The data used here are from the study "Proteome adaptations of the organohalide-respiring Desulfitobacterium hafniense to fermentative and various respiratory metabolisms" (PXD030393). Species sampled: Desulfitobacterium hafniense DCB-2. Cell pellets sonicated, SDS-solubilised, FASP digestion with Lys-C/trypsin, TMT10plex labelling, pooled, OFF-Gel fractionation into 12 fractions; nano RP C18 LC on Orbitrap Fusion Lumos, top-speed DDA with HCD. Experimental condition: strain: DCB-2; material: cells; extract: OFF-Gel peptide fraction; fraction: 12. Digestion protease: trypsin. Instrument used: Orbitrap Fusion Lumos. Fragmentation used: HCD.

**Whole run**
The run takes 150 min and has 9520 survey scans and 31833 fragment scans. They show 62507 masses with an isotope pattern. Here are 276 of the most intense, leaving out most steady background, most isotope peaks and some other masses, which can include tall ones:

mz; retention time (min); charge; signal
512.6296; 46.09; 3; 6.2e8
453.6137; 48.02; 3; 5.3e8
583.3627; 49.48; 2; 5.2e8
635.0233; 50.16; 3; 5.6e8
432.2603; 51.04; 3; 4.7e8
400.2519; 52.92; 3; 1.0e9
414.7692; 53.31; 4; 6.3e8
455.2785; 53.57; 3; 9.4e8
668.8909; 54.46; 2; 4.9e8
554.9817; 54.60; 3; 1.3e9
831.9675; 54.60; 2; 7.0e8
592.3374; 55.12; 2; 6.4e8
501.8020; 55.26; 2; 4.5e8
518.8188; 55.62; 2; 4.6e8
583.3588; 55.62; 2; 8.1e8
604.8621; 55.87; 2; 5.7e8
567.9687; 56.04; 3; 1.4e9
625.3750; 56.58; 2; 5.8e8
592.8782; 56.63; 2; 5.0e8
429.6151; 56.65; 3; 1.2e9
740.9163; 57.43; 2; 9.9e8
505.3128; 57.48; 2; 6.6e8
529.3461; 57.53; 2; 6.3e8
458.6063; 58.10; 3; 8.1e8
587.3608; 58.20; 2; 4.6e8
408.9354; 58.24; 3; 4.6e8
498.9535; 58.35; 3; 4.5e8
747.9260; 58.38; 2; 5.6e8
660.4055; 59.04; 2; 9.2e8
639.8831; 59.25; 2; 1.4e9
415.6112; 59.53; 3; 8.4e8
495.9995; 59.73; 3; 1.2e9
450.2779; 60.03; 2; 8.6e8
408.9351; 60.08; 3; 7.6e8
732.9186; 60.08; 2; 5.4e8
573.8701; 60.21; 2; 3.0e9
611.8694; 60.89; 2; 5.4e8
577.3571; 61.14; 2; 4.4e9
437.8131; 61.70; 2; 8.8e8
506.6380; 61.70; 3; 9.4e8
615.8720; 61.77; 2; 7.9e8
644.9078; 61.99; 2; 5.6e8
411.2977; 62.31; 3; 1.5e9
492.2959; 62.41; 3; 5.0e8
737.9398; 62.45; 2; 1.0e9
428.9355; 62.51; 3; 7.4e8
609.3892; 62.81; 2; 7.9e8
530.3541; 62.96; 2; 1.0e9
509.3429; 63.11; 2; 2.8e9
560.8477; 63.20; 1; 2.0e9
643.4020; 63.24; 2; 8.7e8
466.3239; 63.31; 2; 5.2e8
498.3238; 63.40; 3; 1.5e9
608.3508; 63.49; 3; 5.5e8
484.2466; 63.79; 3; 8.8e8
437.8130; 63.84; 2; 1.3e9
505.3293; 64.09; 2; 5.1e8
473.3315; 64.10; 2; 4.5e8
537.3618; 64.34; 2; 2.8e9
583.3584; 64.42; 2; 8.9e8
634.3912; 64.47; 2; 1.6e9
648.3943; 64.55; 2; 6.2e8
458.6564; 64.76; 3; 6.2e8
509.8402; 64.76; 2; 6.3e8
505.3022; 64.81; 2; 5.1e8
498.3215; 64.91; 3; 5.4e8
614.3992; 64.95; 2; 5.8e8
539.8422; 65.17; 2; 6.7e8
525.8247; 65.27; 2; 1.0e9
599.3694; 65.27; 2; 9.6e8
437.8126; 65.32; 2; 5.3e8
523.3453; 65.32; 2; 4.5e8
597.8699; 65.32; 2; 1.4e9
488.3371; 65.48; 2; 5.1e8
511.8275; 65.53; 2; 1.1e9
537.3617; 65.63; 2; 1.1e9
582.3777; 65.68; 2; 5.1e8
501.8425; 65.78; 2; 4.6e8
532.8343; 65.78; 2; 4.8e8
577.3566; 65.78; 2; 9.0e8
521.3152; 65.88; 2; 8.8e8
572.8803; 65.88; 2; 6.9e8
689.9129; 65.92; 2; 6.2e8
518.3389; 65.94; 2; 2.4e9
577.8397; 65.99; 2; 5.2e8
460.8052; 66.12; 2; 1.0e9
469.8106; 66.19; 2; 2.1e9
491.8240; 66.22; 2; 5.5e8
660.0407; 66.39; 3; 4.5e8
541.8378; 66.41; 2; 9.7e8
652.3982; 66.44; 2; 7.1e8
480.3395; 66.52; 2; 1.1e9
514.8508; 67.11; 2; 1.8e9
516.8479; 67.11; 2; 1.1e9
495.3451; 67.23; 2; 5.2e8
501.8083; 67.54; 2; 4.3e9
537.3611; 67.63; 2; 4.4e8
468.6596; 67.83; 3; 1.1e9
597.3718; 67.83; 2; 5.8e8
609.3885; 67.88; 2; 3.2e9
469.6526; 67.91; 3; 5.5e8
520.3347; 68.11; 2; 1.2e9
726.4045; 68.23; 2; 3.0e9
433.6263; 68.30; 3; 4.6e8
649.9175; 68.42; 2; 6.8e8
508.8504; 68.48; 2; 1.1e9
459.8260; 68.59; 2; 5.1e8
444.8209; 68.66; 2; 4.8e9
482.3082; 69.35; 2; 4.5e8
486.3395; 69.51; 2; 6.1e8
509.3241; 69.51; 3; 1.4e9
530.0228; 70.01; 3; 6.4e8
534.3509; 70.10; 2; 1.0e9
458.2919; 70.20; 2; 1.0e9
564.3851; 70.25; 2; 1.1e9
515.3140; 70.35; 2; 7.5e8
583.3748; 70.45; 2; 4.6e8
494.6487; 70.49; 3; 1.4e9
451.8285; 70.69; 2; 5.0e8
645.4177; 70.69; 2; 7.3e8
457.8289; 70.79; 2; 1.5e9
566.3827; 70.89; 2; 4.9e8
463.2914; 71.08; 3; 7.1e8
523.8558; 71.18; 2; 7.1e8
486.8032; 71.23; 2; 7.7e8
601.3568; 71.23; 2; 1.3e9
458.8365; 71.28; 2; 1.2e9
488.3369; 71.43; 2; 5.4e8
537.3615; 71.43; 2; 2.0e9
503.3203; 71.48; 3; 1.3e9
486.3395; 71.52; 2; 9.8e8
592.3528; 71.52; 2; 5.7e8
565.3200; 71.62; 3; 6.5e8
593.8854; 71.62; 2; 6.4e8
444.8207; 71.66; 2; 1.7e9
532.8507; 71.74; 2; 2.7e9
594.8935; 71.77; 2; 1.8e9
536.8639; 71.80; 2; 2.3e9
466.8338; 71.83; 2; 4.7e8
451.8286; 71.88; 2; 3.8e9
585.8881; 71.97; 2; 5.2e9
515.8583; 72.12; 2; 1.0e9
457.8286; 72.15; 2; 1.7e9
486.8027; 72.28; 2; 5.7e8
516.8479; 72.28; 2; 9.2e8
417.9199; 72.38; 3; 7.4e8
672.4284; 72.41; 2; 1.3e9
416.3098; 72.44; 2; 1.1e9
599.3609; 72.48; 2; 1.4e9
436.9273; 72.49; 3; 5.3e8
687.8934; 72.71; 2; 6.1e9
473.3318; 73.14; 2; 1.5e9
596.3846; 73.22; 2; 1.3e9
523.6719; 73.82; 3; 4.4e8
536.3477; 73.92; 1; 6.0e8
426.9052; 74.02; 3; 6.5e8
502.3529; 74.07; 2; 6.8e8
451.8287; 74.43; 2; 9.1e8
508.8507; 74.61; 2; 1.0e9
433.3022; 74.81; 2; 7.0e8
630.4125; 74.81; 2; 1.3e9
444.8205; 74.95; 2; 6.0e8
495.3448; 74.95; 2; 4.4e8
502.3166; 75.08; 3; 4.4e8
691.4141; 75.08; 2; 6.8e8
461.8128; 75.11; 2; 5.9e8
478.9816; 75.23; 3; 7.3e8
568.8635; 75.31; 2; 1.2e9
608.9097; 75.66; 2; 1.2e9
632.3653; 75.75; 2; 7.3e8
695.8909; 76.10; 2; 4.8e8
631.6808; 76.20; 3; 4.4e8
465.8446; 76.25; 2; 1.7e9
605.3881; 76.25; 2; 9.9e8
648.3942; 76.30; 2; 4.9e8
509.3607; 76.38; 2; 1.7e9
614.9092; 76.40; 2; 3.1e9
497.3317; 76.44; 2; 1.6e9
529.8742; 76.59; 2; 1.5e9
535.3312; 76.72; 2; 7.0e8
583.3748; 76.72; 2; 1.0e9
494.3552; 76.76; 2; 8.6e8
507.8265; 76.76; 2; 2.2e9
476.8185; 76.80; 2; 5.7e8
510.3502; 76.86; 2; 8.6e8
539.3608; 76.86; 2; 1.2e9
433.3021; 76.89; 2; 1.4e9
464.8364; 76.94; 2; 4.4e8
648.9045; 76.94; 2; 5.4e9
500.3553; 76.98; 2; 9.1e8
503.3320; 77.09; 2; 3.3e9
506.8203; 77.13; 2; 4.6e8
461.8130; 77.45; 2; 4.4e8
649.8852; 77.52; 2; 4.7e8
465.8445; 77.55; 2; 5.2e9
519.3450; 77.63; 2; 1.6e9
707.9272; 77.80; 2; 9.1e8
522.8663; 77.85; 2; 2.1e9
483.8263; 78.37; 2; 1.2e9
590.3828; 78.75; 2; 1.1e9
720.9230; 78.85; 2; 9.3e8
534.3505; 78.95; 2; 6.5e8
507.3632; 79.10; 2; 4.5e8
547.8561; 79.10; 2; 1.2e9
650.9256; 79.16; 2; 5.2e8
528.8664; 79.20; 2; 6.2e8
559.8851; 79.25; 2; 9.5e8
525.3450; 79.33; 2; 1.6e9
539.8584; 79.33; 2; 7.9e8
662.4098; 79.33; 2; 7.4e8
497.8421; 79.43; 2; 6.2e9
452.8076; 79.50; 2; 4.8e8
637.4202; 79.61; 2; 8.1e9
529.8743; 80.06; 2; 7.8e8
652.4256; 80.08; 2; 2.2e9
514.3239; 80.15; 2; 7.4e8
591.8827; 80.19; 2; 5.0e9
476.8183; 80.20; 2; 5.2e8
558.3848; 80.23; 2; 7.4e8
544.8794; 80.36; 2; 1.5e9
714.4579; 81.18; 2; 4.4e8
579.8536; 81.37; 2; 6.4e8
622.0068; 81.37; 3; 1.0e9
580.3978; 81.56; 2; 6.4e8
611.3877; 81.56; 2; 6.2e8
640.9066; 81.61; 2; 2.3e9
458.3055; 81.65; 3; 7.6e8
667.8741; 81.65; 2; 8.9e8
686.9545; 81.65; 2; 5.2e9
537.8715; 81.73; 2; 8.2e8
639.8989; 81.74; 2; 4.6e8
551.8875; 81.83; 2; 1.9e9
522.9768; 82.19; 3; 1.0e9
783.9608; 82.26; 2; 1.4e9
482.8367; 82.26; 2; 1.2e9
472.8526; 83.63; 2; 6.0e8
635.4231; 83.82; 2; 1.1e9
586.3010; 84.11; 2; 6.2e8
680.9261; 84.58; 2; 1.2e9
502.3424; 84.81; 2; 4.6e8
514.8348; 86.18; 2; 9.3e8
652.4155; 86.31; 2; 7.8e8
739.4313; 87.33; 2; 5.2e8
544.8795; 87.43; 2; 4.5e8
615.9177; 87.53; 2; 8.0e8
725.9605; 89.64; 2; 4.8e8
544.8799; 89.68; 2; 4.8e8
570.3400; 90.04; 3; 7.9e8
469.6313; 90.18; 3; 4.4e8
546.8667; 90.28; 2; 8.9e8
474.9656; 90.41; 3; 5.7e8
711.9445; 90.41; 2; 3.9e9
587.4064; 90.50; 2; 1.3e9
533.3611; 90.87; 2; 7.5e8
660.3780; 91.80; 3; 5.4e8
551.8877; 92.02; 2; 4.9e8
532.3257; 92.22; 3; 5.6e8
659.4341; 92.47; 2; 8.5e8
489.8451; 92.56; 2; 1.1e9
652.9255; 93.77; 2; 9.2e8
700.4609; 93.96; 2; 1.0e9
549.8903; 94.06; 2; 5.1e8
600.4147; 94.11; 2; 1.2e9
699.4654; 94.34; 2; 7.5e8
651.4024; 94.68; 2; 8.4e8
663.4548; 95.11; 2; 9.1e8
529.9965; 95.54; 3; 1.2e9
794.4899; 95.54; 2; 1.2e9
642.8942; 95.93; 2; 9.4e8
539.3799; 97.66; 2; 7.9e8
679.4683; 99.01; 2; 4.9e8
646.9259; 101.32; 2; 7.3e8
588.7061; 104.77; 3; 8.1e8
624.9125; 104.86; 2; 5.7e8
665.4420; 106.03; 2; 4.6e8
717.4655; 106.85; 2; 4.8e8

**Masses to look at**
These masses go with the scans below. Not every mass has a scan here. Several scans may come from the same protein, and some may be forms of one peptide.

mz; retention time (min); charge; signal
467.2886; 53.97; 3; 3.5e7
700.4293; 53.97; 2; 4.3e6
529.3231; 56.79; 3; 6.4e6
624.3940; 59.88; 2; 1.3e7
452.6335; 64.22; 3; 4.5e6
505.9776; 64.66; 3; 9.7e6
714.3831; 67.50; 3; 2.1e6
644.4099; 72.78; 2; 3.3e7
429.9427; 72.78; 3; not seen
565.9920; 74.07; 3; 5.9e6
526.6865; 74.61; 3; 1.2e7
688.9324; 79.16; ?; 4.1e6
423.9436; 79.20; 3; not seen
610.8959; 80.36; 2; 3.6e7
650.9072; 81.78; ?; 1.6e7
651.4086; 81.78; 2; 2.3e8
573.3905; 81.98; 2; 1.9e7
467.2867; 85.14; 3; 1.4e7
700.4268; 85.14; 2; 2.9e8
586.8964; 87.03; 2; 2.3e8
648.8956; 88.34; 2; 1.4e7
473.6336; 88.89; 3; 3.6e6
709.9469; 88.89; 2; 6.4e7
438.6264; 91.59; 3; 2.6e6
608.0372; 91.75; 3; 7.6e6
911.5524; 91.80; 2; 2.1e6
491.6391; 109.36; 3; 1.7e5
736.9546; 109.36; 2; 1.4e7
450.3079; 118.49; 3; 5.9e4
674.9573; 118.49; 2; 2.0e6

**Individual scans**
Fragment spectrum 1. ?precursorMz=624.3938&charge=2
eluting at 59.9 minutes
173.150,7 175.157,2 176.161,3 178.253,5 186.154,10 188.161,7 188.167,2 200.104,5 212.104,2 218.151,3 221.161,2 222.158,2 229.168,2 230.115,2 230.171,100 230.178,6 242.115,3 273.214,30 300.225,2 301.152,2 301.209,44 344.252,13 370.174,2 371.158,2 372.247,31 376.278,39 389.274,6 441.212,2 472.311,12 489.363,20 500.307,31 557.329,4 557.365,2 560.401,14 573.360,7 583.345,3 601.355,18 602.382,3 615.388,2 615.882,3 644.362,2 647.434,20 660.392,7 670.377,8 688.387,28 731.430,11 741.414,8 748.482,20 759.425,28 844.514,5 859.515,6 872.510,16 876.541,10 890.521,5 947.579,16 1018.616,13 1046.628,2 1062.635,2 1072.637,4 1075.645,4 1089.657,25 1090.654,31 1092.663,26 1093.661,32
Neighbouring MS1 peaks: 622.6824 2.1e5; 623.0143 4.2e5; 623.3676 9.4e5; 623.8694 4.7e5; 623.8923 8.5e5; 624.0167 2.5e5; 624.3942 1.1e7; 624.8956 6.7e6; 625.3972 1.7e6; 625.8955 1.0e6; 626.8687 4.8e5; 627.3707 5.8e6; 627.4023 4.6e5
Peak labels: 376.278 is y1 +K(+229.16), 489.363 is y2 +L, 560.401 is y3 +A, 647.434 is y4 +S, 748.482 is y5 +T, 876.541 is y6 +Q, 947.579 is y7 +A, 301.209 is b1 +(+229.16)-A, 372.247 is b2 +A, 500.307 is b3 +Q, 601.355 is b4 +T, 688.387 is b5 +S, 759.425 is b6 +A, 872.510 is b7 +L, 859.515 is y6-NH3, 583.345 is b4-H2O, 670.377 is b5-H2O, 741.414 is b6-H2O, 273.214 is a1, 344.252 is a2, 472.311 is a3, 573.360 is a4, 660.392 is a5, 731.430 is a6, 844.514 is a7, 615.388 is parent-H2O 2+, 615.882 is parent-NH3 2+, 200.104 is internal AQ, 212.104 is internal QT-H2O, 230.115 is internal QT, 301.152 is internal AQT, 230.171 is cleaved tag
Matches: {"(+229.16)-AAQTSALK(+229.16)": 0.99}

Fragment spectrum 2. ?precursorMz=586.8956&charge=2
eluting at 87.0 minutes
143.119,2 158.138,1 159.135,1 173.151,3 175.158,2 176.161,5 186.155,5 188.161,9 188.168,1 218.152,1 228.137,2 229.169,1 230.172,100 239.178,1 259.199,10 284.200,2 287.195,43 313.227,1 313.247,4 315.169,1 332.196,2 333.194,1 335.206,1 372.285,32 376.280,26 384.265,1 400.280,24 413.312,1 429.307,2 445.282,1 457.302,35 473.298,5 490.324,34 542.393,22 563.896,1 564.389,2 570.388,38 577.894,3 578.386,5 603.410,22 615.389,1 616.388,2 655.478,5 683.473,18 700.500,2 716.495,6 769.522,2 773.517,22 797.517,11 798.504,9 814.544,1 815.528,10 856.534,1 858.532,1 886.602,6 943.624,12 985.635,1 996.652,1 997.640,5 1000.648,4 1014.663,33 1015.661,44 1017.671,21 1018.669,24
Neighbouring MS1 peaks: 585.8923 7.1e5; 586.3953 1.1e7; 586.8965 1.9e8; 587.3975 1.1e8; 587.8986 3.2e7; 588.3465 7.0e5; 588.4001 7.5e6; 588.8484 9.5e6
Peak labels: 376.280 is y1 +K(+229.16), 490.324 is y2 +N, 603.410 is y3 +L, 716.495 is y4 +L, 773.517 is y5 +G, 886.602 is y6 +I, 287.195 is b1 +(+229.16)-G, 400.280 is b2 +I, 457.302 is b3 +G, 570.388 is b4 +L, 683.473 is b5 +L, 797.517 is b6 +N, 473.298 is y2-NH3, 259.199 is a1, 372.285 is a2, 429.307 is a3, 542.393 is a4, 655.478 is a5, 769.522 is a6, 577.894 is parent-H2O 2+, 578.386 is parent-NH3 2+, 228.137 is internal LN, 284.200 is internal IGL, 230.172 is cleaved tag
Matches: {"(+229.16)-GIGLLNK(+229.16)": 0.99}

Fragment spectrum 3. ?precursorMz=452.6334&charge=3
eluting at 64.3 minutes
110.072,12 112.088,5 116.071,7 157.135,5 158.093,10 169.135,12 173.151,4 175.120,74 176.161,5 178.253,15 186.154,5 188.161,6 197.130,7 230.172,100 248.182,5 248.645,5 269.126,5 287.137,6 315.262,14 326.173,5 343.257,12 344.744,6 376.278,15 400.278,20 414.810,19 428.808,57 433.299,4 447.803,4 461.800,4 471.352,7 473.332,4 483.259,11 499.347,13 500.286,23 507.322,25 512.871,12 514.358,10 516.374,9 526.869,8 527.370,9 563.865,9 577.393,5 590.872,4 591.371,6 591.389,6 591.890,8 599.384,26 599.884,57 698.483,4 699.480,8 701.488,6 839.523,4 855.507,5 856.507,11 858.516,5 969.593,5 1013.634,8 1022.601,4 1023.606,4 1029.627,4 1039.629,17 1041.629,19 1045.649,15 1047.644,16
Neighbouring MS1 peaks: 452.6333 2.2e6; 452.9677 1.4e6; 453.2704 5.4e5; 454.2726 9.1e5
Peak labels: 175.120 is y1 +R, 500.286 is y4 +PVE, 1013.634 is y7 +GVK(+229.16), 507.322 is y7 2+, 343.257 is b1 +(+229.16)-I, 400.278 is b2 +G, 499.347 is b3 +V, 428.808 is b4 2+ +K(+229.16), 526.869 is b6 2+ +PV, 591.389 is b7 2+ +E, 158.093 is y1-NH3, 287.137 is y2-NH3, 483.259 is y4-NH3, 315.262 is a1, 471.352 is a3, 326.173 is internal PVE, 514.358 is internal GVK(+229.16), 112.088 is R-NH3 immonium, 230.172 is cleaved tag, 527.370 is b6 2+ M+1, 591.890 is b7 2+ M+1
Matches: {"(+229.16)-IGVK(+229.16)PVER": 0.99}

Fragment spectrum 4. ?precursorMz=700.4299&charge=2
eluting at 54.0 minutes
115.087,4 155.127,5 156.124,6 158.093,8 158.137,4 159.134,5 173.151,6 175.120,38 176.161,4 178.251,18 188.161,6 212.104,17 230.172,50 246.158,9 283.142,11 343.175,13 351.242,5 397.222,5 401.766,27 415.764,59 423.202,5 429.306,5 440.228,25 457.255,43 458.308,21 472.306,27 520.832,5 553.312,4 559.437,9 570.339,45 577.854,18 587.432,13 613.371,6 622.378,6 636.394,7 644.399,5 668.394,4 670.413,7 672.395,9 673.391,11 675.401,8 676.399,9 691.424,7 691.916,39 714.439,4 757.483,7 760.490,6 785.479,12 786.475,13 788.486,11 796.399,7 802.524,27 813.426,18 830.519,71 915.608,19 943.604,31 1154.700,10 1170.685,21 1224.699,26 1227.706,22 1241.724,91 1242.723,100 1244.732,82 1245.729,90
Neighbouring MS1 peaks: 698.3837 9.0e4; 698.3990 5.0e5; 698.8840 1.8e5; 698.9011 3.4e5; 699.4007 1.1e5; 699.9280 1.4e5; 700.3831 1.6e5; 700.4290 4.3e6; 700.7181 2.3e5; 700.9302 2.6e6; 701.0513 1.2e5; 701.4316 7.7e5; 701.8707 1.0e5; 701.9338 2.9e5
Peak labels: 175.120 is y1 +R, 246.158 is y2 +A, 457.255 is y4 +PN, 570.339 is y5 +I, 813.426 is y7 +NE, 587.432 is b1 +(+229.16)-K(+229.16), 830.519 is b3 +NE, 943.604 is b4 +I, 472.306 is b4 2+, 520.832 is b5 2+ +P, 1154.700 is b6 +N, 577.854 is b6 2+, 613.371 is b7 2+ +A, 158.093 is y1-NH3, 343.175 is y3-NH3, 440.228 is y4-NH3, 553.312 is y5-NH3, 796.399 is y7-NH3, 559.437 is a1, 802.524 is a3, 915.608 is a4, 691.424 is parent-H2O 2+, 691.916 is parent-NH3 2+, 283.142 is internal PNA, 230.172 is cleaved tag
Matches: {"(+229.16)-K(+229.16)NEIPNAR": 0.99}

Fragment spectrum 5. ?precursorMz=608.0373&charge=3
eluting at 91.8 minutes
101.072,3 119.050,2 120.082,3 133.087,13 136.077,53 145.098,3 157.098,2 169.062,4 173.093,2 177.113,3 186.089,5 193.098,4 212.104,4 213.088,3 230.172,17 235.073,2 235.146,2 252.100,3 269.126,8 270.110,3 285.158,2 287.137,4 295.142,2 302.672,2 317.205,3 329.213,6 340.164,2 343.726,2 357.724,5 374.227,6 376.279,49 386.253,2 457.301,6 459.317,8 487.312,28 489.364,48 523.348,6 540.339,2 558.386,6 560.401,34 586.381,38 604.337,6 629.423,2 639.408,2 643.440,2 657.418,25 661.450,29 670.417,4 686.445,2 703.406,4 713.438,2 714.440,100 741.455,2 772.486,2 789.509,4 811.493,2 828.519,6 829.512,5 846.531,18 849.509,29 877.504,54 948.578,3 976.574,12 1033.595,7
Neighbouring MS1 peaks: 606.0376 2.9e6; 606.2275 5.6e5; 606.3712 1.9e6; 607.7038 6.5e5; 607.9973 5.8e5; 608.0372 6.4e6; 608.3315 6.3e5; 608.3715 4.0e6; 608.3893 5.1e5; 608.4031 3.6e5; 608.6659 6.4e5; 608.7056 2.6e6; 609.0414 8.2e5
Peak labels: 376.279 is y1 +K(+229.16), 489.364 is y2 +L, 560.401 is y3 +A, 661.450 is y4 +T, 789.509 is y5 +Q, 846.531 is y6 +G, 317.205 is b1 +(+229.16)-S, 374.227 is b2 +G, 487.312 is b3 +L, 586.381 is b4 +V, 657.418 is b5 +A, 714.440 is b6 +G, 877.504 is b7 +Y, 976.574 is b8 +V, 1033.595 is b9 +G, 643.440 is y4-H2O, 772.486 is y5-NH3, 386.253 is y5-H2O 2+, 828.519 is y6-H2O, 829.512 is y6-NH3, 639.408 is b5-H2O, 459.317 is a3, 558.386 is a4, 629.423 is a5, 686.445 is a6, 849.509 is a7, 948.578 is a8, 145.098 is internal TA-CO, 157.098 is internal VG, 173.093 is internal TA, 186.089 is internal GQ, 269.126 is internal GQT-H2O, 285.158 is internal VGQ, 287.137 is internal GQT, 101.072 is Q immonium, 136.077 is Y immonium, 230.172 is cleaved tag
Matches: {"(+229.16)-SGLVAGYVGQTALK(+229.16)": 0.99}

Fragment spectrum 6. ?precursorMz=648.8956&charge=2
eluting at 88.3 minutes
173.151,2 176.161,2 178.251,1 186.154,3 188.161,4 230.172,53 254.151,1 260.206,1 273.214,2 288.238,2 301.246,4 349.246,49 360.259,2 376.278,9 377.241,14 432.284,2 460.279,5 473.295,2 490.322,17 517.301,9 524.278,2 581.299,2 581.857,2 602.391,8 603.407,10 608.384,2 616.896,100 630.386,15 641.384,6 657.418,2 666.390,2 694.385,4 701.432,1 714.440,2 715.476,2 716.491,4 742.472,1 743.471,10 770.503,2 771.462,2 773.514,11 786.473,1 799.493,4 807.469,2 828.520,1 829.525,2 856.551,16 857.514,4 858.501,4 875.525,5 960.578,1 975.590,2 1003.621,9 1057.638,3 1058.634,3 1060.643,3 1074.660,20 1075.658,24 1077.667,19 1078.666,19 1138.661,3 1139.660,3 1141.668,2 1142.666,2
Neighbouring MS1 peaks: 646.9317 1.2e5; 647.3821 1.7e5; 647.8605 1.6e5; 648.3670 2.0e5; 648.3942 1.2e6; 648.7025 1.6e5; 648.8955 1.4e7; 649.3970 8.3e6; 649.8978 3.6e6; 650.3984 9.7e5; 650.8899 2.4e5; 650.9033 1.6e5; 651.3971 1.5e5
Peak labels: 376.278 is y1 +K(+229.16), 490.322 is y2 +N, 603.407 is y3 +I, 716.491 is y4 +L, 773.514 is y5 +G, 377.241 is b1 +(+229.16)-F, 524.278 is b2 +M(+15.99), 581.299 is b3 +G, 694.385 is b4 +L, 807.469 is b5 +I, 473.295 is y2-NH3, 856.551 is y6-CH4SO, 460.279 is b2-CH4SO, 517.301 is b3-CH4SO, 630.386 is b4-CH4SO, 743.471 is b5-CH4SO, 857.514 is b6-CH4SO, 349.246 is a1, 666.390 is a4, 616.896 is parent-CH4SO 2+, 230.172 is cleaved tag
Matches: {"(+229.16)-FM(+15.99)GLINK(+229.16)": 0.99}

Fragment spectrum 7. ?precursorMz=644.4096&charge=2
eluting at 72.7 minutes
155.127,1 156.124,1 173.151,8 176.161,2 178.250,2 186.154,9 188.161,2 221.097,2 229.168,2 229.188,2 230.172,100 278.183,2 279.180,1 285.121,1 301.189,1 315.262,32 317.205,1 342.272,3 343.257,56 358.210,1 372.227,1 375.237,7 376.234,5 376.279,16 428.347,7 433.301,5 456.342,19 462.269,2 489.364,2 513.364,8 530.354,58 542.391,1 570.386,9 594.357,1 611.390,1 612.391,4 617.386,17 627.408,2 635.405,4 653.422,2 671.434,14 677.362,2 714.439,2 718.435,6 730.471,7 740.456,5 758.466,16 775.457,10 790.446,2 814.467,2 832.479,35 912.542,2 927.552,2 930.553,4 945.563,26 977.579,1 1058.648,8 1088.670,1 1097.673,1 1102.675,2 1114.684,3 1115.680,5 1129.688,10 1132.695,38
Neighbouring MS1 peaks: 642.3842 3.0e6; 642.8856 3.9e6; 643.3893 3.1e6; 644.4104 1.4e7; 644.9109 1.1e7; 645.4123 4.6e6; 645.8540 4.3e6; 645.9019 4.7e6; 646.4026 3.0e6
Peak labels: 376.279 is y1 +K(+229.16), 433.301 is y2 +G, 530.354 is y3 +P, 617.386 is y4 +S, 718.435 is y5 +T, 775.457 is y6 +G, 832.479 is y7 +G, 945.563 is y8 +I, 343.257 is b1 +(+229.16)-L, 456.342 is b2 +I, 513.364 is b3 +G, 570.386 is b4 +G, 671.434 is b5 +T, 758.466 is b6 +S, 912.542 is b8 +PG, 814.467 is y7-H2O, 927.552 is y8-H2O, 653.422 is b5-H2O, 740.456 is b6-H2O, 315.262 is a1, 428.347 is a2, 542.391 is a4, 730.471 is a6, 635.405 is parent-H2O 2+, 230.172 is cleaved tag
Matches: {"(+229.16)-LIGGTSPGK(+229.16)": 0.99}

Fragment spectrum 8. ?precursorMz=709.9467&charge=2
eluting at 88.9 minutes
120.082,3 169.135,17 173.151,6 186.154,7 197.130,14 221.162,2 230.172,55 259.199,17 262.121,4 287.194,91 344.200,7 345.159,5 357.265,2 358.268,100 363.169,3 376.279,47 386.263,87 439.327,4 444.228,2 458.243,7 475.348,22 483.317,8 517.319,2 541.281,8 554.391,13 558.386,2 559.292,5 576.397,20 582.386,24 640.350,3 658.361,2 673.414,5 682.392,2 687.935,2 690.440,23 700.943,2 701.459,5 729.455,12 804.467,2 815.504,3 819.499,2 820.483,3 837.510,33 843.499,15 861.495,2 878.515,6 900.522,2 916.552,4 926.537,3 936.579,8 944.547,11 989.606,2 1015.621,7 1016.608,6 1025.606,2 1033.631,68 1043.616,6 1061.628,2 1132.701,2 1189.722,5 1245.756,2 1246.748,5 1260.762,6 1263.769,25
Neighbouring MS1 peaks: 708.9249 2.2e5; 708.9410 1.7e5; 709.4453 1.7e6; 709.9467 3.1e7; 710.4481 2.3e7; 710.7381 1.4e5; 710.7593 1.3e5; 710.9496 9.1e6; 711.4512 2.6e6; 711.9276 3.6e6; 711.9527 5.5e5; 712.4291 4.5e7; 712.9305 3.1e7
Peak labels: 376.279 is y1 +K(+229.16), 475.348 is y2 +V, 576.397 is y3 +T, 690.440 is y4 +N, 837.510 is y5 +F, 936.579 is y6 +V, 1033.631 is y7 +P, 517.319 is y7 2+, 1132.701 is y8 +V, 287.194 is b1 +(+229.16)-G, 386.263 is b2 +V, 483.317 is b3 +P, 582.386 is b4 +V, 729.455 is b5 +F, 843.499 is b6 +N, 944.547 is b7 +T, 1043.616 is b8 +V, 558.386 is y3-H2O, 673.414 is y4-NH3, 819.499 is y5-H2O, 820.483 is y5-NH3, 1015.621 is y7-H2O, 1016.608 is y7-NH3, 926.537 is b7-H2O, 1025.606 is b8-H2O, 259.199 is a1, 358.268 is a2, 554.391 is a4, 701.459 is a5, 815.504 is a6, 916.552 is a7, 700.943 is parent-H2O 2+, 169.135 is internal VP-CO, 197.130 is internal VP, 262.121 is internal FN, 344.200 is internal PVF, 345.159 is internal FNT-H2O, 363.169 is internal FNT, 458.243 is internal PVFN, 559.292 is internal PVFNT, 658.361 is internal PVFNTV, 120.082 is F immonium, 230.172 is cleaved tag
Matches: {"(+229.16)-GVPVFNTVK(+229.16)": 0.99}

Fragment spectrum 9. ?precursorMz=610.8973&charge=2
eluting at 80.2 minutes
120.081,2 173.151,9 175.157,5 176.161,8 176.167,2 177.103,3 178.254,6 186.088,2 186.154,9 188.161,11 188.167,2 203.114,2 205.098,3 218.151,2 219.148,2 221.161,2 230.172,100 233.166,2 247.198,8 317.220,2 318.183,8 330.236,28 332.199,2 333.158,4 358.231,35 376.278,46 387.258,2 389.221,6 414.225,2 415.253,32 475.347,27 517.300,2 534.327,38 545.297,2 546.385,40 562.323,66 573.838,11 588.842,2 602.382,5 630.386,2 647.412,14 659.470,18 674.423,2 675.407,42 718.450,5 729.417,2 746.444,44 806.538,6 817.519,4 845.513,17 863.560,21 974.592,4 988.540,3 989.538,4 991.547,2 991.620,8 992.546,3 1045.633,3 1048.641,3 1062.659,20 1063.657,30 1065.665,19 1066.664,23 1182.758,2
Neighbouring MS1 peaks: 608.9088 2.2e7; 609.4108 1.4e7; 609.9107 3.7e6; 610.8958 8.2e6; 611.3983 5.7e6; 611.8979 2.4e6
Peak labels: 376.278 is y1 +K(+229.16), 475.347 is y2 +V, 546.385 is y3 +A, 659.470 is y4 +I, 330.236 is y4 2+, 806.538 is y5 +F, 863.560 is y6 +G, 358.231 is b1 +(+229.16)-Q, 415.253 is b2 +G, 562.323 is b3 +F, 675.407 is b4 +I, 746.444 is b5 +A, 845.513 is b6 +V, 545.297 is b3-NH3, 729.417 is b5-NH3, 387.258 is a2, 534.327 is a3, 647.412 is a4, 718.450 is a5, 817.519 is a6, 602.382 is parent-NH3 2+, 177.103 is internal GF-CO, 205.098 is internal GF, 318.183 is internal GFI, 332.199 is internal FIA, 389.221 is internal GFIA, 120.081 is F immonium, 230.172 is cleaved tag
Matches: {"(+229.16)-QGFIAVK(+229.16)": 0.99}

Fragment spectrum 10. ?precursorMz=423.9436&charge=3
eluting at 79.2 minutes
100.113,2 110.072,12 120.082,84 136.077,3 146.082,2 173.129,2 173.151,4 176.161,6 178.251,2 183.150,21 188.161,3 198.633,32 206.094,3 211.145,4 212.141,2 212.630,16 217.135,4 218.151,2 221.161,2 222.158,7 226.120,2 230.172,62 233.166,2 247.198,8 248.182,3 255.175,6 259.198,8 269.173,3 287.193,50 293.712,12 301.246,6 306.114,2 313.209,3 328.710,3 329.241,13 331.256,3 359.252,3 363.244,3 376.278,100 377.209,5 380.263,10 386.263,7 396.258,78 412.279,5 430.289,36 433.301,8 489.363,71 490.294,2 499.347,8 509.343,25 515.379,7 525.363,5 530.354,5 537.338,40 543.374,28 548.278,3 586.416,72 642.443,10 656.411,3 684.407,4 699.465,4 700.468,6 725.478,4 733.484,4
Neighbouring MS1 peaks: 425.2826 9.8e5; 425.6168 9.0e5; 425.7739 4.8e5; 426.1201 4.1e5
Peak labels: 376.278 is y1 +K(+229.16), 489.363 is y2 +L, 586.416 is y3 +P, 293.712 is y3 2+, 733.484 is y4 +F, 287.193 is b1 +(+229.16)-G, 212.630 is b2 2+ +H, 537.338 is b3 +I, 269.173 is b3 2+, 684.407 is b4 +F, 359.252 is y1-NH3, 259.198 is a1, 396.258 is a2, 509.343 is a3, 656.411 is a4, 183.150 is internal PL-CO, 211.145 is internal PL, 110.072 is H immonium, 120.082 is F immonium, 230.172 is cleaved tag
Matches: {"(+229.16)-GHIFPLK(+229.16)": 0.98}

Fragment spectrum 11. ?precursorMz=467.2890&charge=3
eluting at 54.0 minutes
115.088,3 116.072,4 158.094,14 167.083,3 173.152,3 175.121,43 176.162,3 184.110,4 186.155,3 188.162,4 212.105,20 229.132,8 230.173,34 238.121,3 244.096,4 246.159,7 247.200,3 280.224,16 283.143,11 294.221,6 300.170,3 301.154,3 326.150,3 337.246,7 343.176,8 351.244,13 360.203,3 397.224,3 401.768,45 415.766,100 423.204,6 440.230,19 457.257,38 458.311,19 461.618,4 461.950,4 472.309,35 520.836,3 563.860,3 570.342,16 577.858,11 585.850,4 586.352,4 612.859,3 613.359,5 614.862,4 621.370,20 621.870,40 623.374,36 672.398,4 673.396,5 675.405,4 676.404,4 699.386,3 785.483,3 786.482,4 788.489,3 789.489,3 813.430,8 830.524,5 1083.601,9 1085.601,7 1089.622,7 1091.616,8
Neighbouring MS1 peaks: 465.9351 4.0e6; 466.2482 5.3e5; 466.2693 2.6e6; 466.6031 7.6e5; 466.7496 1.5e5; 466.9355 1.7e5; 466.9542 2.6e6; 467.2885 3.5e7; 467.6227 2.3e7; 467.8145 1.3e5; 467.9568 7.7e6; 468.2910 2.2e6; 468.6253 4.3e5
The same neutral mass as scan 4, at another charge and at about the same time. The peaks in common include that scan's b4 2+, b5 2+, b6 2+, y1, y2, y4, y5 and y7.
Peak labels: 175.121 is y1 +R, 246.159 is y2 +A, 360.203 is y3 +N, 457.257 is y4 +P, 229.132 is y4 2+, 570.342 is y5 +I, 699.386 is y6 +E, 813.430 is y7 +N, 294.221 is b1 2+ +(+229.16)-K(+229.16), 351.244 is b2 2+ +N, 830.524 is b3 +E, 415.766 is b3 2+, 472.309 is b4 2+ +I, 520.836 is b5 2+ +P, 577.858 is b6 2+ +N, 158.094 is y1-NH3, 343.176 is y3-NH3, 440.230 is y4-NH3, 461.618 is parent-NH3 3+, 184.110 is internal PN-CO, 212.105 is internal PN, 244.096 is internal NE, 283.143 is internal PNA, 230.173 is cleaved tag, 461.950 is parent-NH3 3+ M+1
Matches: {"(+229.16)-K(+229.16)NEIPNAR": 0.99}

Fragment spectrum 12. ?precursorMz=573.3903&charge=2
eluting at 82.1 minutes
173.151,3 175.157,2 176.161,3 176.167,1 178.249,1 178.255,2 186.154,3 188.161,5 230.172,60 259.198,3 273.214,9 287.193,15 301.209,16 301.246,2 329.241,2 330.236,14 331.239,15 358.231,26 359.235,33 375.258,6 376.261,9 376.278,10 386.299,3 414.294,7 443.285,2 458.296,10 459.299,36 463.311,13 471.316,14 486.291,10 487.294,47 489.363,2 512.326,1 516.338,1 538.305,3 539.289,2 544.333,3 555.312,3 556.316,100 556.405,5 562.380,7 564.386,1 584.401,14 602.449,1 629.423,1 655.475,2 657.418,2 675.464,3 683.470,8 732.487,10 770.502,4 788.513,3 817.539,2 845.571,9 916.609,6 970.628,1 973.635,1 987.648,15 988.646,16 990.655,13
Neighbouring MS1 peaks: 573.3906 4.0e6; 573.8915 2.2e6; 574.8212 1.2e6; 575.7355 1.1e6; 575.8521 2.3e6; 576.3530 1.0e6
Peak labels: 376.278 is y1 +K(+229.16), 463.311 is y2 +S, 562.380 is y3 +V, 675.464 is y4 +L, 732.487 is y5 +G, 845.571 is y6 +L, 301.209 is b1 +(+229.16)-A, 414.294 is b2 +L, 471.316 is b3 +G, 584.401 is b4 +L, 683.470 is b5 +V, 770.502 is b6 +S, 358.231 is y5-NH3 2+, 273.214 is a1, 386.299 is a2, 556.405 is a4, 655.475 is a5, 564.386 is parent-H2O 2+, 230.172 is cleaved tag
Matches: {"(+229.16)-ALGLVSK(+229.16)": 0.99}

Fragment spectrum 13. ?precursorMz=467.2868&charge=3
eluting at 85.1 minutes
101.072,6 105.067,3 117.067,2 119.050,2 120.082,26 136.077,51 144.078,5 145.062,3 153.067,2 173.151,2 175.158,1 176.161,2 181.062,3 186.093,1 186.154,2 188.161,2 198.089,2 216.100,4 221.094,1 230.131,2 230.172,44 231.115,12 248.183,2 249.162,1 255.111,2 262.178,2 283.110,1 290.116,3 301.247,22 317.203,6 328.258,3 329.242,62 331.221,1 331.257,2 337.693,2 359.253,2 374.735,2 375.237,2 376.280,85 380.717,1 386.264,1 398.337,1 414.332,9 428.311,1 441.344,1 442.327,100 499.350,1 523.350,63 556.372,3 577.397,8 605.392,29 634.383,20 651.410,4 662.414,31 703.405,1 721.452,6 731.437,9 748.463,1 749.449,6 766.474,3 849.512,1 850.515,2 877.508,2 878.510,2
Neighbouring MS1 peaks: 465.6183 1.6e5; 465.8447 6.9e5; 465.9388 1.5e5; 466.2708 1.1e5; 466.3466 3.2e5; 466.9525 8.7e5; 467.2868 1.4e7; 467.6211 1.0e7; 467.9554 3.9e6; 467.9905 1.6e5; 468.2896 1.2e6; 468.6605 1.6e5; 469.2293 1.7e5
Peak labels: 376.280 is y1 +K(+229.16), 523.350 is y2 +F, 262.178 is y2 2+, 651.410 is y3 +Q, 329.242 is b1 +(+229.16)-V, 442.327 is b2 +L, 605.392 is b3 +Y, 662.414 is b4 +G, 749.449 is b5 +S, 877.508 is b6 +Q, 359.253 is y1-NH3, 634.383 is y3-NH3, 731.437 is b5-H2O, 301.247 is a1, 414.332 is a2, 577.397 is a3, 721.452 is a5, 849.512 is a6, 117.067 is internal GS-CO, 145.062 is internal GS, 198.089 is internal SQ-H2O, 216.100 is internal SQ, 221.094 is internal YG, 101.072 is Q immonium, 120.082 is F immonium, 136.077 is Y immonium, 230.172 is cleaved tag
Matches: {"(+229.16)-VLYGSQFK(+229.16)": 0.99}

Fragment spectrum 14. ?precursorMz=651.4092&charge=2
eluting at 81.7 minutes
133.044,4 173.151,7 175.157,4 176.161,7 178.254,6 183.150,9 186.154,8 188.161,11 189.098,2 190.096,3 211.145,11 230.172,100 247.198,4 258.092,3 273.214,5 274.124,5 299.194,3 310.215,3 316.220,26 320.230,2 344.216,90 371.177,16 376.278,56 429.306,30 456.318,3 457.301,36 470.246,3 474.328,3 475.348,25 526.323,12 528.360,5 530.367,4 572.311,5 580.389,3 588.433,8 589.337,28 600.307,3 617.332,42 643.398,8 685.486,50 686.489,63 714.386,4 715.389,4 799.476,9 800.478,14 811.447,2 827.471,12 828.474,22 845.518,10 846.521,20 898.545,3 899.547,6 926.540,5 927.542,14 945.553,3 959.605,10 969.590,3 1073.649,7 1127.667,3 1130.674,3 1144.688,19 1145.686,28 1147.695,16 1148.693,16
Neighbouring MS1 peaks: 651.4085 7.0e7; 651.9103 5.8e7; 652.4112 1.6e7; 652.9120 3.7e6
Peak labels: 376.278 is y1 +K(+229.16), 475.348 is y2 +V, 588.433 is y3 +L, 685.486 is y4 +P, 845.518 is y5 +C(+57.02), 344.216 is b1 +(+229.16)-N, 457.301 is b2 +L, 617.332 is b3 +C(+57.02), 714.386 is b4 +P, 827.471 is b5 +L, 926.540 is b6 +V, 600.307 is b3-NH3, 316.220 is a1, 429.306 is a2, 589.337 is a3, 799.476 is a5, 898.545 is a6, 183.150 is internal PL-CO, 211.145 is internal PL, 258.092 is internal C(+57.02)P, 274.124 is internal LC(+57.02), 310.215 is internal PLV, 371.177 is internal LC(+57.02)P, 470.246 is internal C(+57.02)PLV, 133.044 is C(cam) immonium, 230.172 is cleaved tag
Matches: {"(+229.16)-NLC(+57.02)PLVK(+229.16)": 0.99}

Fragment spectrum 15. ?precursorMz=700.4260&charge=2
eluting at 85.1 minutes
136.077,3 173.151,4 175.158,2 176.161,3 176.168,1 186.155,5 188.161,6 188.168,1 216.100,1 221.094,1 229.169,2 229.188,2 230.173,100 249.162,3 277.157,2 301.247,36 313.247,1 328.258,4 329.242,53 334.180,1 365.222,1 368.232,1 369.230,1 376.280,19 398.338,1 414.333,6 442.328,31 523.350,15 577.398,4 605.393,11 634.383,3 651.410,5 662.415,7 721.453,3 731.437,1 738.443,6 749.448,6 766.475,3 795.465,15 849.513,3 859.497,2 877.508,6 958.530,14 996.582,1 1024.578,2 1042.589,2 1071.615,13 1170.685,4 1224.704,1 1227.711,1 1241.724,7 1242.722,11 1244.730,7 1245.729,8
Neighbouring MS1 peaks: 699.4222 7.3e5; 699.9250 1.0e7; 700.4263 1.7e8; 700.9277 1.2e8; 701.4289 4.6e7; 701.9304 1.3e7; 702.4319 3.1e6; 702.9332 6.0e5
The same neutral mass as scan 13, in a different charge state and at about the same time. Recurring here: scan 13's b2, b3, b4, b5, b6, y1, y2 and y3.
Peak labels: 376.280 is y1 +K(+229.16), 523.350 is y2 +F, 651.410 is y3 +Q, 738.443 is y4 +S, 795.465 is y5 +G, 958.530 is y6 +Y, 1071.615 is y7 +L, 329.242 is b1 +(+229.16)-V, 442.328 is b2 +L, 605.393 is b3 +Y, 662.415 is b4 +G, 749.448 is b5 +S, 877.508 is b6 +Q, 1024.578 is b7 +F, 634.383 is y3-NH3, 731.437 is b5-H2O, 859.497 is b6-H2O, 301.247 is a1, 414.333 is a2, 577.398 is a3, 721.453 is a5, 849.513 is a6, 996.582 is a7, 216.100 is internal SQ, 221.094 is internal YG, 249.162 is internal LY-CO, 277.157 is internal LY, 334.180 is internal LYG, 136.077 is Y immonium, 230.173 is cleaved tag
Matches: {"(+229.16)-VLYGSQFK(+229.16)": 0.99}

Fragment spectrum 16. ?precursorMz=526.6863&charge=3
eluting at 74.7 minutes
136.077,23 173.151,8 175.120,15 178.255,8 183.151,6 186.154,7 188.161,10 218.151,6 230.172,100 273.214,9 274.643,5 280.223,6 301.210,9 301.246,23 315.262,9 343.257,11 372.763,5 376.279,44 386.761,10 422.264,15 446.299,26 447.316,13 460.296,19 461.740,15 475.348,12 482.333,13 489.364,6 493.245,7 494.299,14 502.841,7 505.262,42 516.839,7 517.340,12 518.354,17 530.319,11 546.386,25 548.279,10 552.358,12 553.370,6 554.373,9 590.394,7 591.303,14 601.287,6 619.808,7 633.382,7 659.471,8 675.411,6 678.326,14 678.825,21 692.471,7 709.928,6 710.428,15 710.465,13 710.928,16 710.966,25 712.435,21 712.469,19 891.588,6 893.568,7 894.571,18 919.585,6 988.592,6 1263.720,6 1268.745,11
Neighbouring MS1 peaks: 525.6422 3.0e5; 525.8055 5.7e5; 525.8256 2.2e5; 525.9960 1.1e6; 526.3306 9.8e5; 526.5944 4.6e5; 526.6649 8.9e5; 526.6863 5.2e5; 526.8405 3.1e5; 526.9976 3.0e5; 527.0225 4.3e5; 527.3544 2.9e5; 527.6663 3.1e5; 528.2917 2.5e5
Relative to scan 9, this peptide measures about 357.26 Da heavier. The peaks in common include that scan's y1, y2, y3 and y4. Moved by the same mass: scan 9's b3 to 919.585 (b4 here).
Peak labels: 376.279 is y1 +K(+229.16), 475.348 is y2 +V, 546.386 is y3 +A, 659.471 is y4 +I, 386.761 is b3 2+ +(+229.16)-K(+229.16)QG, 919.585 is b4 +F, 460.296 is b4 2+, 516.839 is b5 2+ +I, 552.358 is b6 2+ +A, 891.588 is a4, 230.172 is cleaved tag
Matches: {"(+229.16)-K(+229.16)QGFIAVK(+229.16)": 0.99}

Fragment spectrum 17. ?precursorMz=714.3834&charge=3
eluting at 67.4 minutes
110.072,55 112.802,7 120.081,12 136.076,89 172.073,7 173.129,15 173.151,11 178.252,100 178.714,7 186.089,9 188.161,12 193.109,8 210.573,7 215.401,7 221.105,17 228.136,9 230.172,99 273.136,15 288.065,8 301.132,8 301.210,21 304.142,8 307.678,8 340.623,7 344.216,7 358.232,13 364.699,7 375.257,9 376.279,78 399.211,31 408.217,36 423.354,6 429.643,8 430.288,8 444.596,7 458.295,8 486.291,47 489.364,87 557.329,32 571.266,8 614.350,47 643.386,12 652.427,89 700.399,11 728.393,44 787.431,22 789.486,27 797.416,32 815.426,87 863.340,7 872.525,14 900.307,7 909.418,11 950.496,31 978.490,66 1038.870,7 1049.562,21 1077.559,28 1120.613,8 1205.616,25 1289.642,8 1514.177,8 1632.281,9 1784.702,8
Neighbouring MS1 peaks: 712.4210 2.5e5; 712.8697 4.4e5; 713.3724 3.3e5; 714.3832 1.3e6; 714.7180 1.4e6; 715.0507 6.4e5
Peak labels: 376.279 is y1 +K(+229.16), 489.364 is y2 +L, 652.427 is y3 +Y, 789.486 is y4 +H, 301.210 is b1 +(+229.16)-A, 358.232 is b2 +G, 486.291 is b3 +Q, 557.329 is b4 +A, 614.350 is b5 +G, 728.393 is b6 +N, 815.426 is b7 +S, 978.490 is b8 +Y, 1077.559 is b9 +V, 1205.616 is b10 +Q, 872.525 is y5-CH4SO, 797.416 is b7-H2O, 458.295 is a3, 700.399 is a6, 787.431 is a7, 950.496 is a8, 1049.562 is a9, 172.073 is internal GN, 186.089 is internal GQ, 228.136 is internal VQ, 273.136 is internal HY-CO, 301.132 is internal HY, 110.072 is H immonium, 136.076 is Y immonium, 230.172 is cleaved tag
Matches: {"(+229.16)-AGQAGNSYVQM(+15.99)HYLK(+229.16)": 0.99}

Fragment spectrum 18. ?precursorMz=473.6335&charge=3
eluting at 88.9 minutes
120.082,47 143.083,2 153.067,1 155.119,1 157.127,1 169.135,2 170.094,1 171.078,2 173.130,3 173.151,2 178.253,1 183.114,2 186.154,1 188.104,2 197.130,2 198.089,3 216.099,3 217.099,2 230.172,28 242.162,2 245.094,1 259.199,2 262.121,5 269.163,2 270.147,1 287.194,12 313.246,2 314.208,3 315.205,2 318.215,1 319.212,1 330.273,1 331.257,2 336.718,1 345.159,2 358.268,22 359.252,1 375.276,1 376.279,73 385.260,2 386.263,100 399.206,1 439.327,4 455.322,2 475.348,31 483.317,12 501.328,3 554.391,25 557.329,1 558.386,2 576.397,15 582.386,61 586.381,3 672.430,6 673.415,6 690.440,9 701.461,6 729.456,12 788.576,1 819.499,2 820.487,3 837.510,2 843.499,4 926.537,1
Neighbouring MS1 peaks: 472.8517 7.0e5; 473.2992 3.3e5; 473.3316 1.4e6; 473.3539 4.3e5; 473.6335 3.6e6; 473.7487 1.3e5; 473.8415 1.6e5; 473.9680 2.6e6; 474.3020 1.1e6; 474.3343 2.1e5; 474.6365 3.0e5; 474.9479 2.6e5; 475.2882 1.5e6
The same neutral mass as scan 8, at another charge and at about the same time. Shared peaks include that scan's b4, b5, b6, y1, y2, y3, y4 and y5.
Peak labels: 376.279 is y1 +K(+229.16), 475.348 is y2 +V, 576.397 is y3 +T, 690.440 is y4 +N, 837.510 is y5 +F, 287.194 is b1 +(+229.16)-G, 386.263 is b2 +V, 483.317 is b3 +P, 582.386 is b4 +V, 729.456 is b5 +F, 843.499 is b6 +N, 359.252 is y1-NH3, 558.386 is y3-H2O, 672.430 is y4-H2O, 673.415 is y4-NH3, 336.718 is y4-H2O 2+, 819.499 is y5-H2O, 820.487 is y5-NH3, 926.537 is b7-H2O, 259.199 is a1, 358.268 is a2, 455.322 is a3, 554.391 is a4, 701.461 is a5, 169.135 is internal VP-CO, 188.104 is internal NT-CO, 197.130 is internal VP, 198.089 is internal NT-H2O, 216.099 is internal NT, 262.121 is internal FN, 120.082 is F immonium, 230.172 is cleaved tag
Matches: {"(+229.16)-GVPVFNTVK(+229.16)": 0.99}

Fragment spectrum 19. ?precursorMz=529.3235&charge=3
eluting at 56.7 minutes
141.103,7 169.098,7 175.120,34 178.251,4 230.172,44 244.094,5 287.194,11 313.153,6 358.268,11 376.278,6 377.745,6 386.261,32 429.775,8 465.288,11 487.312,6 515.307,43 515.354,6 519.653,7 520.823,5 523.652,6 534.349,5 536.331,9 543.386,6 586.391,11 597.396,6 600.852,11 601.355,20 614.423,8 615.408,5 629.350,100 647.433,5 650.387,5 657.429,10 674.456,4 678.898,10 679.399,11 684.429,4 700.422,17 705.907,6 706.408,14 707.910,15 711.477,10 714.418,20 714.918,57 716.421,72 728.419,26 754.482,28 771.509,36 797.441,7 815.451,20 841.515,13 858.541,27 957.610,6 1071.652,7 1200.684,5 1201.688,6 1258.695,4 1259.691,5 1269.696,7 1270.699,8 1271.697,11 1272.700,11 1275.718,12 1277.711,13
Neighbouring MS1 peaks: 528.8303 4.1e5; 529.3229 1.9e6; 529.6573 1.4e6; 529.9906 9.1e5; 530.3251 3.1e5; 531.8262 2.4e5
Peak labels: 175.120 is y1 +R, 674.456 is y4 +AAK(+229.16), 771.509 is y5 +P, 858.541 is y6 +S, 429.775 is y6 2+, 957.610 is y7 +V, 1071.652 is y8 +N, 536.331 is y8 2+, 600.852 is y9 2+ +E, 650.387 is y10 2+ +V, 287.194 is b1 +(+229.16)-G, 386.261 is b2 +V, 515.307 is b3 +E, 629.350 is b4 +N, 728.419 is b5 +V, 815.451 is b6 +S, 515.354 is y2-NH3, 586.391 is y3-NH3, 657.429 is y4-NH3, 754.482 is y5-NH3, 377.745 is y5-NH3 2+, 841.515 is y6-NH3, 797.441 is b6-H2O, 358.268 is a2, 487.312 is a3, 601.355 is a4, 700.422 is a5, 523.652 is parent-NH3 3+, 141.103 is internal PA-CO, 169.098 is internal PA, 244.094 is internal EN, 597.396 is internal PAAK(+229.16), 230.172 is cleaved tag
Matches: {"(+229.16)-GVENVSPAAK(+229.16)R": 0.99}

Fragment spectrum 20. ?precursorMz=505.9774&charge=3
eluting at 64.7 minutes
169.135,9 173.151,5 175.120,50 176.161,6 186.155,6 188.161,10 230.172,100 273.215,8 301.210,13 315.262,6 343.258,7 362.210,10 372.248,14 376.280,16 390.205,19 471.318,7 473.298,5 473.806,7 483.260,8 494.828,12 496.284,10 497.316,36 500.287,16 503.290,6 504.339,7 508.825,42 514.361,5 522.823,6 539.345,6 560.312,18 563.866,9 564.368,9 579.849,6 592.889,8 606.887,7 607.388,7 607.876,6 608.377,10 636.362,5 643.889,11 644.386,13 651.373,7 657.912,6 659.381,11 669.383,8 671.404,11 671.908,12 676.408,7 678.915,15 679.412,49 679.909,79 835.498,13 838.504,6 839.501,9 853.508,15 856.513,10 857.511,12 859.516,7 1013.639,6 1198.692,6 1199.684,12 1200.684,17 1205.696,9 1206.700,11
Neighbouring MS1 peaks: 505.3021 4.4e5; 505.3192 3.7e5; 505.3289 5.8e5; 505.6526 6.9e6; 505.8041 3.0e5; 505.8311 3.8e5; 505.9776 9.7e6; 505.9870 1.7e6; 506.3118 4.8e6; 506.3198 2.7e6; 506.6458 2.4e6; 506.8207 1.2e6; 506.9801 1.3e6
Relative to scan 3, the neutral mass is about 160.03 Da heavier. Shared peaks include that scan's y1, y4 and y7. Moved by the same mass, divided by the ion's charge: that scan's b1 to 503.290 (b2 here), b2 to 560.312 (b3 here), b3 to 659.381 (b4 here), b4 2+ to 508.825 (b5 2+ here), b6 2+ to 606.887 (b7 2+ here).
Peak labels: 175.120 is y1 +R, 500.287 is y4 +PVE, 1013.639 is y7 +GVK(+229.16), 563.866 is y8 2+ +I, 390.205 is b1 +(+229.16)-C(+57.02), 503.290 is b2 +I, 560.312 is b3 +G, 659.381 is b4 +V, 508.825 is b5 2+ +K(+229.16), 606.887 is b7 2+ +PV, 671.404 is b8 2+ +E, 483.260 is y4-NH3, 362.210 is a1, 514.361 is internal GVK(+229.16), 230.172 is cleaved tag, 564.368 is y8 2+ M+1, 607.388 is b7 2+ M+1, 671.908 is b8 2+ M+1
Matches: {"(+229.16)-C(+57.02)IGVK(+229.16)PVER": 0.99}

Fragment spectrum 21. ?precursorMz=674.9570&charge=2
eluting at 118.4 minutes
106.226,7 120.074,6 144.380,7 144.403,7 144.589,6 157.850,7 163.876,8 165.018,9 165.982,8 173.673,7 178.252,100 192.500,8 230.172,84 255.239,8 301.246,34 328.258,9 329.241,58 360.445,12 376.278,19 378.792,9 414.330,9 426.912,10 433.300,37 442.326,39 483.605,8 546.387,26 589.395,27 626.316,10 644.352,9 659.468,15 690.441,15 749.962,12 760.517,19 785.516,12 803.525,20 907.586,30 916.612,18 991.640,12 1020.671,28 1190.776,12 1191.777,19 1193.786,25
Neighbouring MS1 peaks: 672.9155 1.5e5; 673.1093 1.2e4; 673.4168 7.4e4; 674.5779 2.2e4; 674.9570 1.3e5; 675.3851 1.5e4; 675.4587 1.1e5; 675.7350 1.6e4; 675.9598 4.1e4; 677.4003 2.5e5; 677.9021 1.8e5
Peak labels: 376.278 is y1 +K(+229.16), 433.300 is y2 +G, 546.387 is y3 +I, 659.468 is y4 +L, 760.517 is y5 +T, 907.586 is y6 +F, 1020.671 is y7 +I, 329.241 is b1 +(+229.16)-V, 442.326 is b2 +I, 589.395 is b3 +F, 690.441 is b4 +T, 803.525 is b5 +L, 916.612 is b6 +I, 785.516 is b5-H2O, 301.246 is a1, 414.330 is a2, 230.172 is cleaved tag
Matches: {"(+229.16)-VIFTLIGK(+229.16)": 0.99}

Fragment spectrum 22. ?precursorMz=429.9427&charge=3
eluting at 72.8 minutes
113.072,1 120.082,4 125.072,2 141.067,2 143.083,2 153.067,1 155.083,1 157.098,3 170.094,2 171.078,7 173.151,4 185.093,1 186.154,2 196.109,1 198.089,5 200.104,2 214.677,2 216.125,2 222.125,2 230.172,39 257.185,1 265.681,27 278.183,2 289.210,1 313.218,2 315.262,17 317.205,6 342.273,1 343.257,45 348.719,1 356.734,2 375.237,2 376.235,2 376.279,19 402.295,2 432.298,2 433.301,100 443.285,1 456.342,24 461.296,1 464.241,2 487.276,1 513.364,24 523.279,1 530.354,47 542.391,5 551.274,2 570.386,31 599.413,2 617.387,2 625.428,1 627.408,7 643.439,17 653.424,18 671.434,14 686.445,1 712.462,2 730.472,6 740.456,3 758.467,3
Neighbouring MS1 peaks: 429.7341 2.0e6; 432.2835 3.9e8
Same neutral mass as scan 7, at another charge and at about the same time. Recurring here: scan 7's b3, b4, b5, b6, y1, y2, y3 and y4.
Peak labels: 376.279 is y1 +K(+229.16), 433.301 is y2 +G, 530.354 is y3 +P, 265.681 is y3 2+, 617.387 is y4 +S, 343.257 is b1 +(+229.16)-L, 456.342 is b2 +I, 513.364 is b3 +G, 570.386 is b4 +G, 671.434 is b5 +T, 758.467 is b6 +S, 653.424 is b5-H2O, 740.456 is b6-H2O, 315.262 is a1, 542.391 is a4, 643.439 is a5, 730.472 is a6, 155.083 is internal PG, 157.098 is internal SP-CO, 185.093 is internal SP, 230.172 is cleaved tag
Matches: {"(+229.16)-LIGGTSPGK(+229.16)": 0.99}

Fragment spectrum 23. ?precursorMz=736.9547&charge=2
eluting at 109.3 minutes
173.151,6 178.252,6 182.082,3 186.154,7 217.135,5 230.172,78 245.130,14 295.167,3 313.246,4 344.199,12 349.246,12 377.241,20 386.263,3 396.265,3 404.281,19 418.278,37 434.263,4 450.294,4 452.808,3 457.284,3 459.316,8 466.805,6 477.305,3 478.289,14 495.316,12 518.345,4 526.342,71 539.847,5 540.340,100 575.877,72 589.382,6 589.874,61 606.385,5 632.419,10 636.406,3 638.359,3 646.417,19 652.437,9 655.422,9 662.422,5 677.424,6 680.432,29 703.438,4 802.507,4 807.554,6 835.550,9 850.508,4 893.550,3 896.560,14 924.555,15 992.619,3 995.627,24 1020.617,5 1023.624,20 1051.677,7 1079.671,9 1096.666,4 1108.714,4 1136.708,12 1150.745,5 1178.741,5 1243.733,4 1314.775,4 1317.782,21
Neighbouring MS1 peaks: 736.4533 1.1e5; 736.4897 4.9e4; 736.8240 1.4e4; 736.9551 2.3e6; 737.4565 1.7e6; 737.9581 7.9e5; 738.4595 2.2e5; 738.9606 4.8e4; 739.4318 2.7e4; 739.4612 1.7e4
Peak labels: 182.082 is y1 +Y, 295.167 is y2 +I, 638.359 is y5 +PFV, 995.627 is y6 +K(+229.16), 1096.666 is y7 +T, 377.241 is b1 +(+229.16)-F, 478.289 is b2 +T, 835.550 is b3 +K(+229.16), 466.805 is b4 2+ +P, 1079.671 is b5 +F, 540.340 is b5 2+, 1178.741 is b6 +V, 589.874 is b6 2+, 646.417 is b7 2+ +I, 349.246 is a1, 450.294 is a2, 807.554 is a3, 1051.677 is a5, 1150.745 is a6, 344.199 is internal PFV, 457.284 is internal PFVI, 703.438 is internal TK(+229.16)PF, 230.172 is cleaved tag
Matches: {"(+229.16)-FTK(+229.16)PFVIY": 0.99}

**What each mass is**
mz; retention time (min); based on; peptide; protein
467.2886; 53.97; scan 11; (+229.16)-K(+229.16)NEIPNAR; Flagellar protein FlaG protein (B8FTS7)
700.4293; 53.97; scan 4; (+229.16)-K(+229.16)NEIPNAR; Flagellar protein FlaG protein (B8FTS7)
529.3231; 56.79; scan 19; (+229.16)-GVENVSPAAK(+229.16)R; 2-hydroxyglutaryl-CoA dehydratase D-component (B8FSD9)
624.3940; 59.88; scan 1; (+229.16)-AAQTSALK(+229.16); AAA ATPase central domain protein (B8G2H7)
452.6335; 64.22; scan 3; (+229.16)-IGVK(+229.16)PVER; 2-hydroxyglutaryl-CoA dehydratase D-component (B8FSD9)
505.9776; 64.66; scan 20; (+229.16)-C(+57.02)IGVK(+229.16)PVER; 2-hydroxyglutaryl-CoA dehydratase D-component (B8FSD9)
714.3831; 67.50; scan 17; (+229.16)-AGQAGNSYVQM(+15.99)HYLK(+229.16); AAA ATPase central domain protein (B8G2H7)
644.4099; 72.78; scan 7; (+229.16)-LIGGTSPGK(+229.16); CoA-binding domain protein (B8G049)
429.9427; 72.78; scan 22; (+229.16)-LIGGTSPGK(+229.16); CoA-binding domain protein (B8G049)
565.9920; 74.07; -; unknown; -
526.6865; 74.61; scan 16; (+229.16)-K(+229.16)QGFIAVK(+229.16); 2-hydroxyglutaryl-CoA dehydratase D-component (B8FSD9)
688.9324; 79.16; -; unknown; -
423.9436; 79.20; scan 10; (+229.16)-GHIFPLK(+229.16); ribBA
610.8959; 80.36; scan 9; (+229.16)-QGFIAVK(+229.16); 2-hydroxyglutaryl-CoA dehydratase D-component (B8FSD9)
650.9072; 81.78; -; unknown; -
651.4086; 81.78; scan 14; (+229.16)-NLC(+57.02)PLVK(+229.16); 2-hydroxyglutaryl-CoA dehydratase D-component (B8FSD9)
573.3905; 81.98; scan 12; (+229.16)-ALGLVSK(+229.16); AAA ATPase central domain protein (B8G2H7)
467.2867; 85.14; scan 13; (+229.16)-VLYGSQFK(+229.16); 2-hydroxyglutaryl-CoA dehydratase D-component (B8FSD9)
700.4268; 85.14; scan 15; (+229.16)-VLYGSQFK(+229.16); 2-hydroxyglutaryl-CoA dehydratase D-component (B8FSD9)
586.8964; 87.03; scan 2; (+229.16)-GIGLLNK(+229.16); ribBA
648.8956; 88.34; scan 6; (+229.16)-FM(+15.99)GLINK(+229.16); Flagellar protein FlaG protein (B8FTS7)
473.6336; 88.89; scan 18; (+229.16)-GVPVFNTVK(+229.16); CoA-binding domain protein (B8G049)
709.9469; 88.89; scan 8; (+229.16)-GVPVFNTVK(+229.16); CoA-binding domain protein (B8G049)
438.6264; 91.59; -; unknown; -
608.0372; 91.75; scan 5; (+229.16)-SGLVAGYVGQTALK(+229.16); AAA ATPase central domain protein (B8G2H7)
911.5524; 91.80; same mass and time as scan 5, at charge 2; (+229.16)-SGLVAGYVGQTALK(+229.16); AAA ATPase central domain protein (B8G2H7)
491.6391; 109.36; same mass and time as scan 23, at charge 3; (+229.16)-FTK(+229.16)PFVIY; CoA-binding domain protein (B8G049)
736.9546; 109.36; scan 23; (+229.16)-FTK(+229.16)PFVIY; CoA-binding domain protein (B8G049)
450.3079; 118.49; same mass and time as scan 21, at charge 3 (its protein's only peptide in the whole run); (+229.16)-VIFTLIGK(+229.16); cas1 (rests on one peptide)
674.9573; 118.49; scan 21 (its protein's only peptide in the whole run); (+229.16)-VIFTLIGK(+229.16); cas1 (rests on one peptide)

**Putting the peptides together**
- Scans 1, 5, 12 and 17: 4 peptides of AAA ATPase central domain protein (Dhaf_3309, B8G2H7). These scans cover residues 70-84, 155-162, 420-426 and 435-448 of its 617 residues.
- Scans 2 and 10: 2 peptides of Riboflavin biosynthesis protein RibBA (ribBA, B8FXB5). These scans cover residues 126-132 and 299-305 of its 402 residues.
- Scans 3, 9, 13, 14, 15, 16, 19 and 20: 7 peptides of 2-hydroxyglutaryl-CoA dehydratase D-component (Dhaf_3912, B8FSD9). These scans cover residues 18-25, 75-81, 201-208, 232-242 and 274-282 of its 384 residues.
- Scans 4, 6 and 11: 2 peptides of Flagellar protein FlaG protein (Dhaf_4161, B8FTS7). These scans cover residues 40-47 and 65-71 of its 125 residues.
- Scans 7, 8, 18, 22 and 23: 3 peptides of CoA-binding domain protein (Dhaf_3087, B8G049). These scans cover residues 35-43, 50-58 and 234-241 of its 298 residues.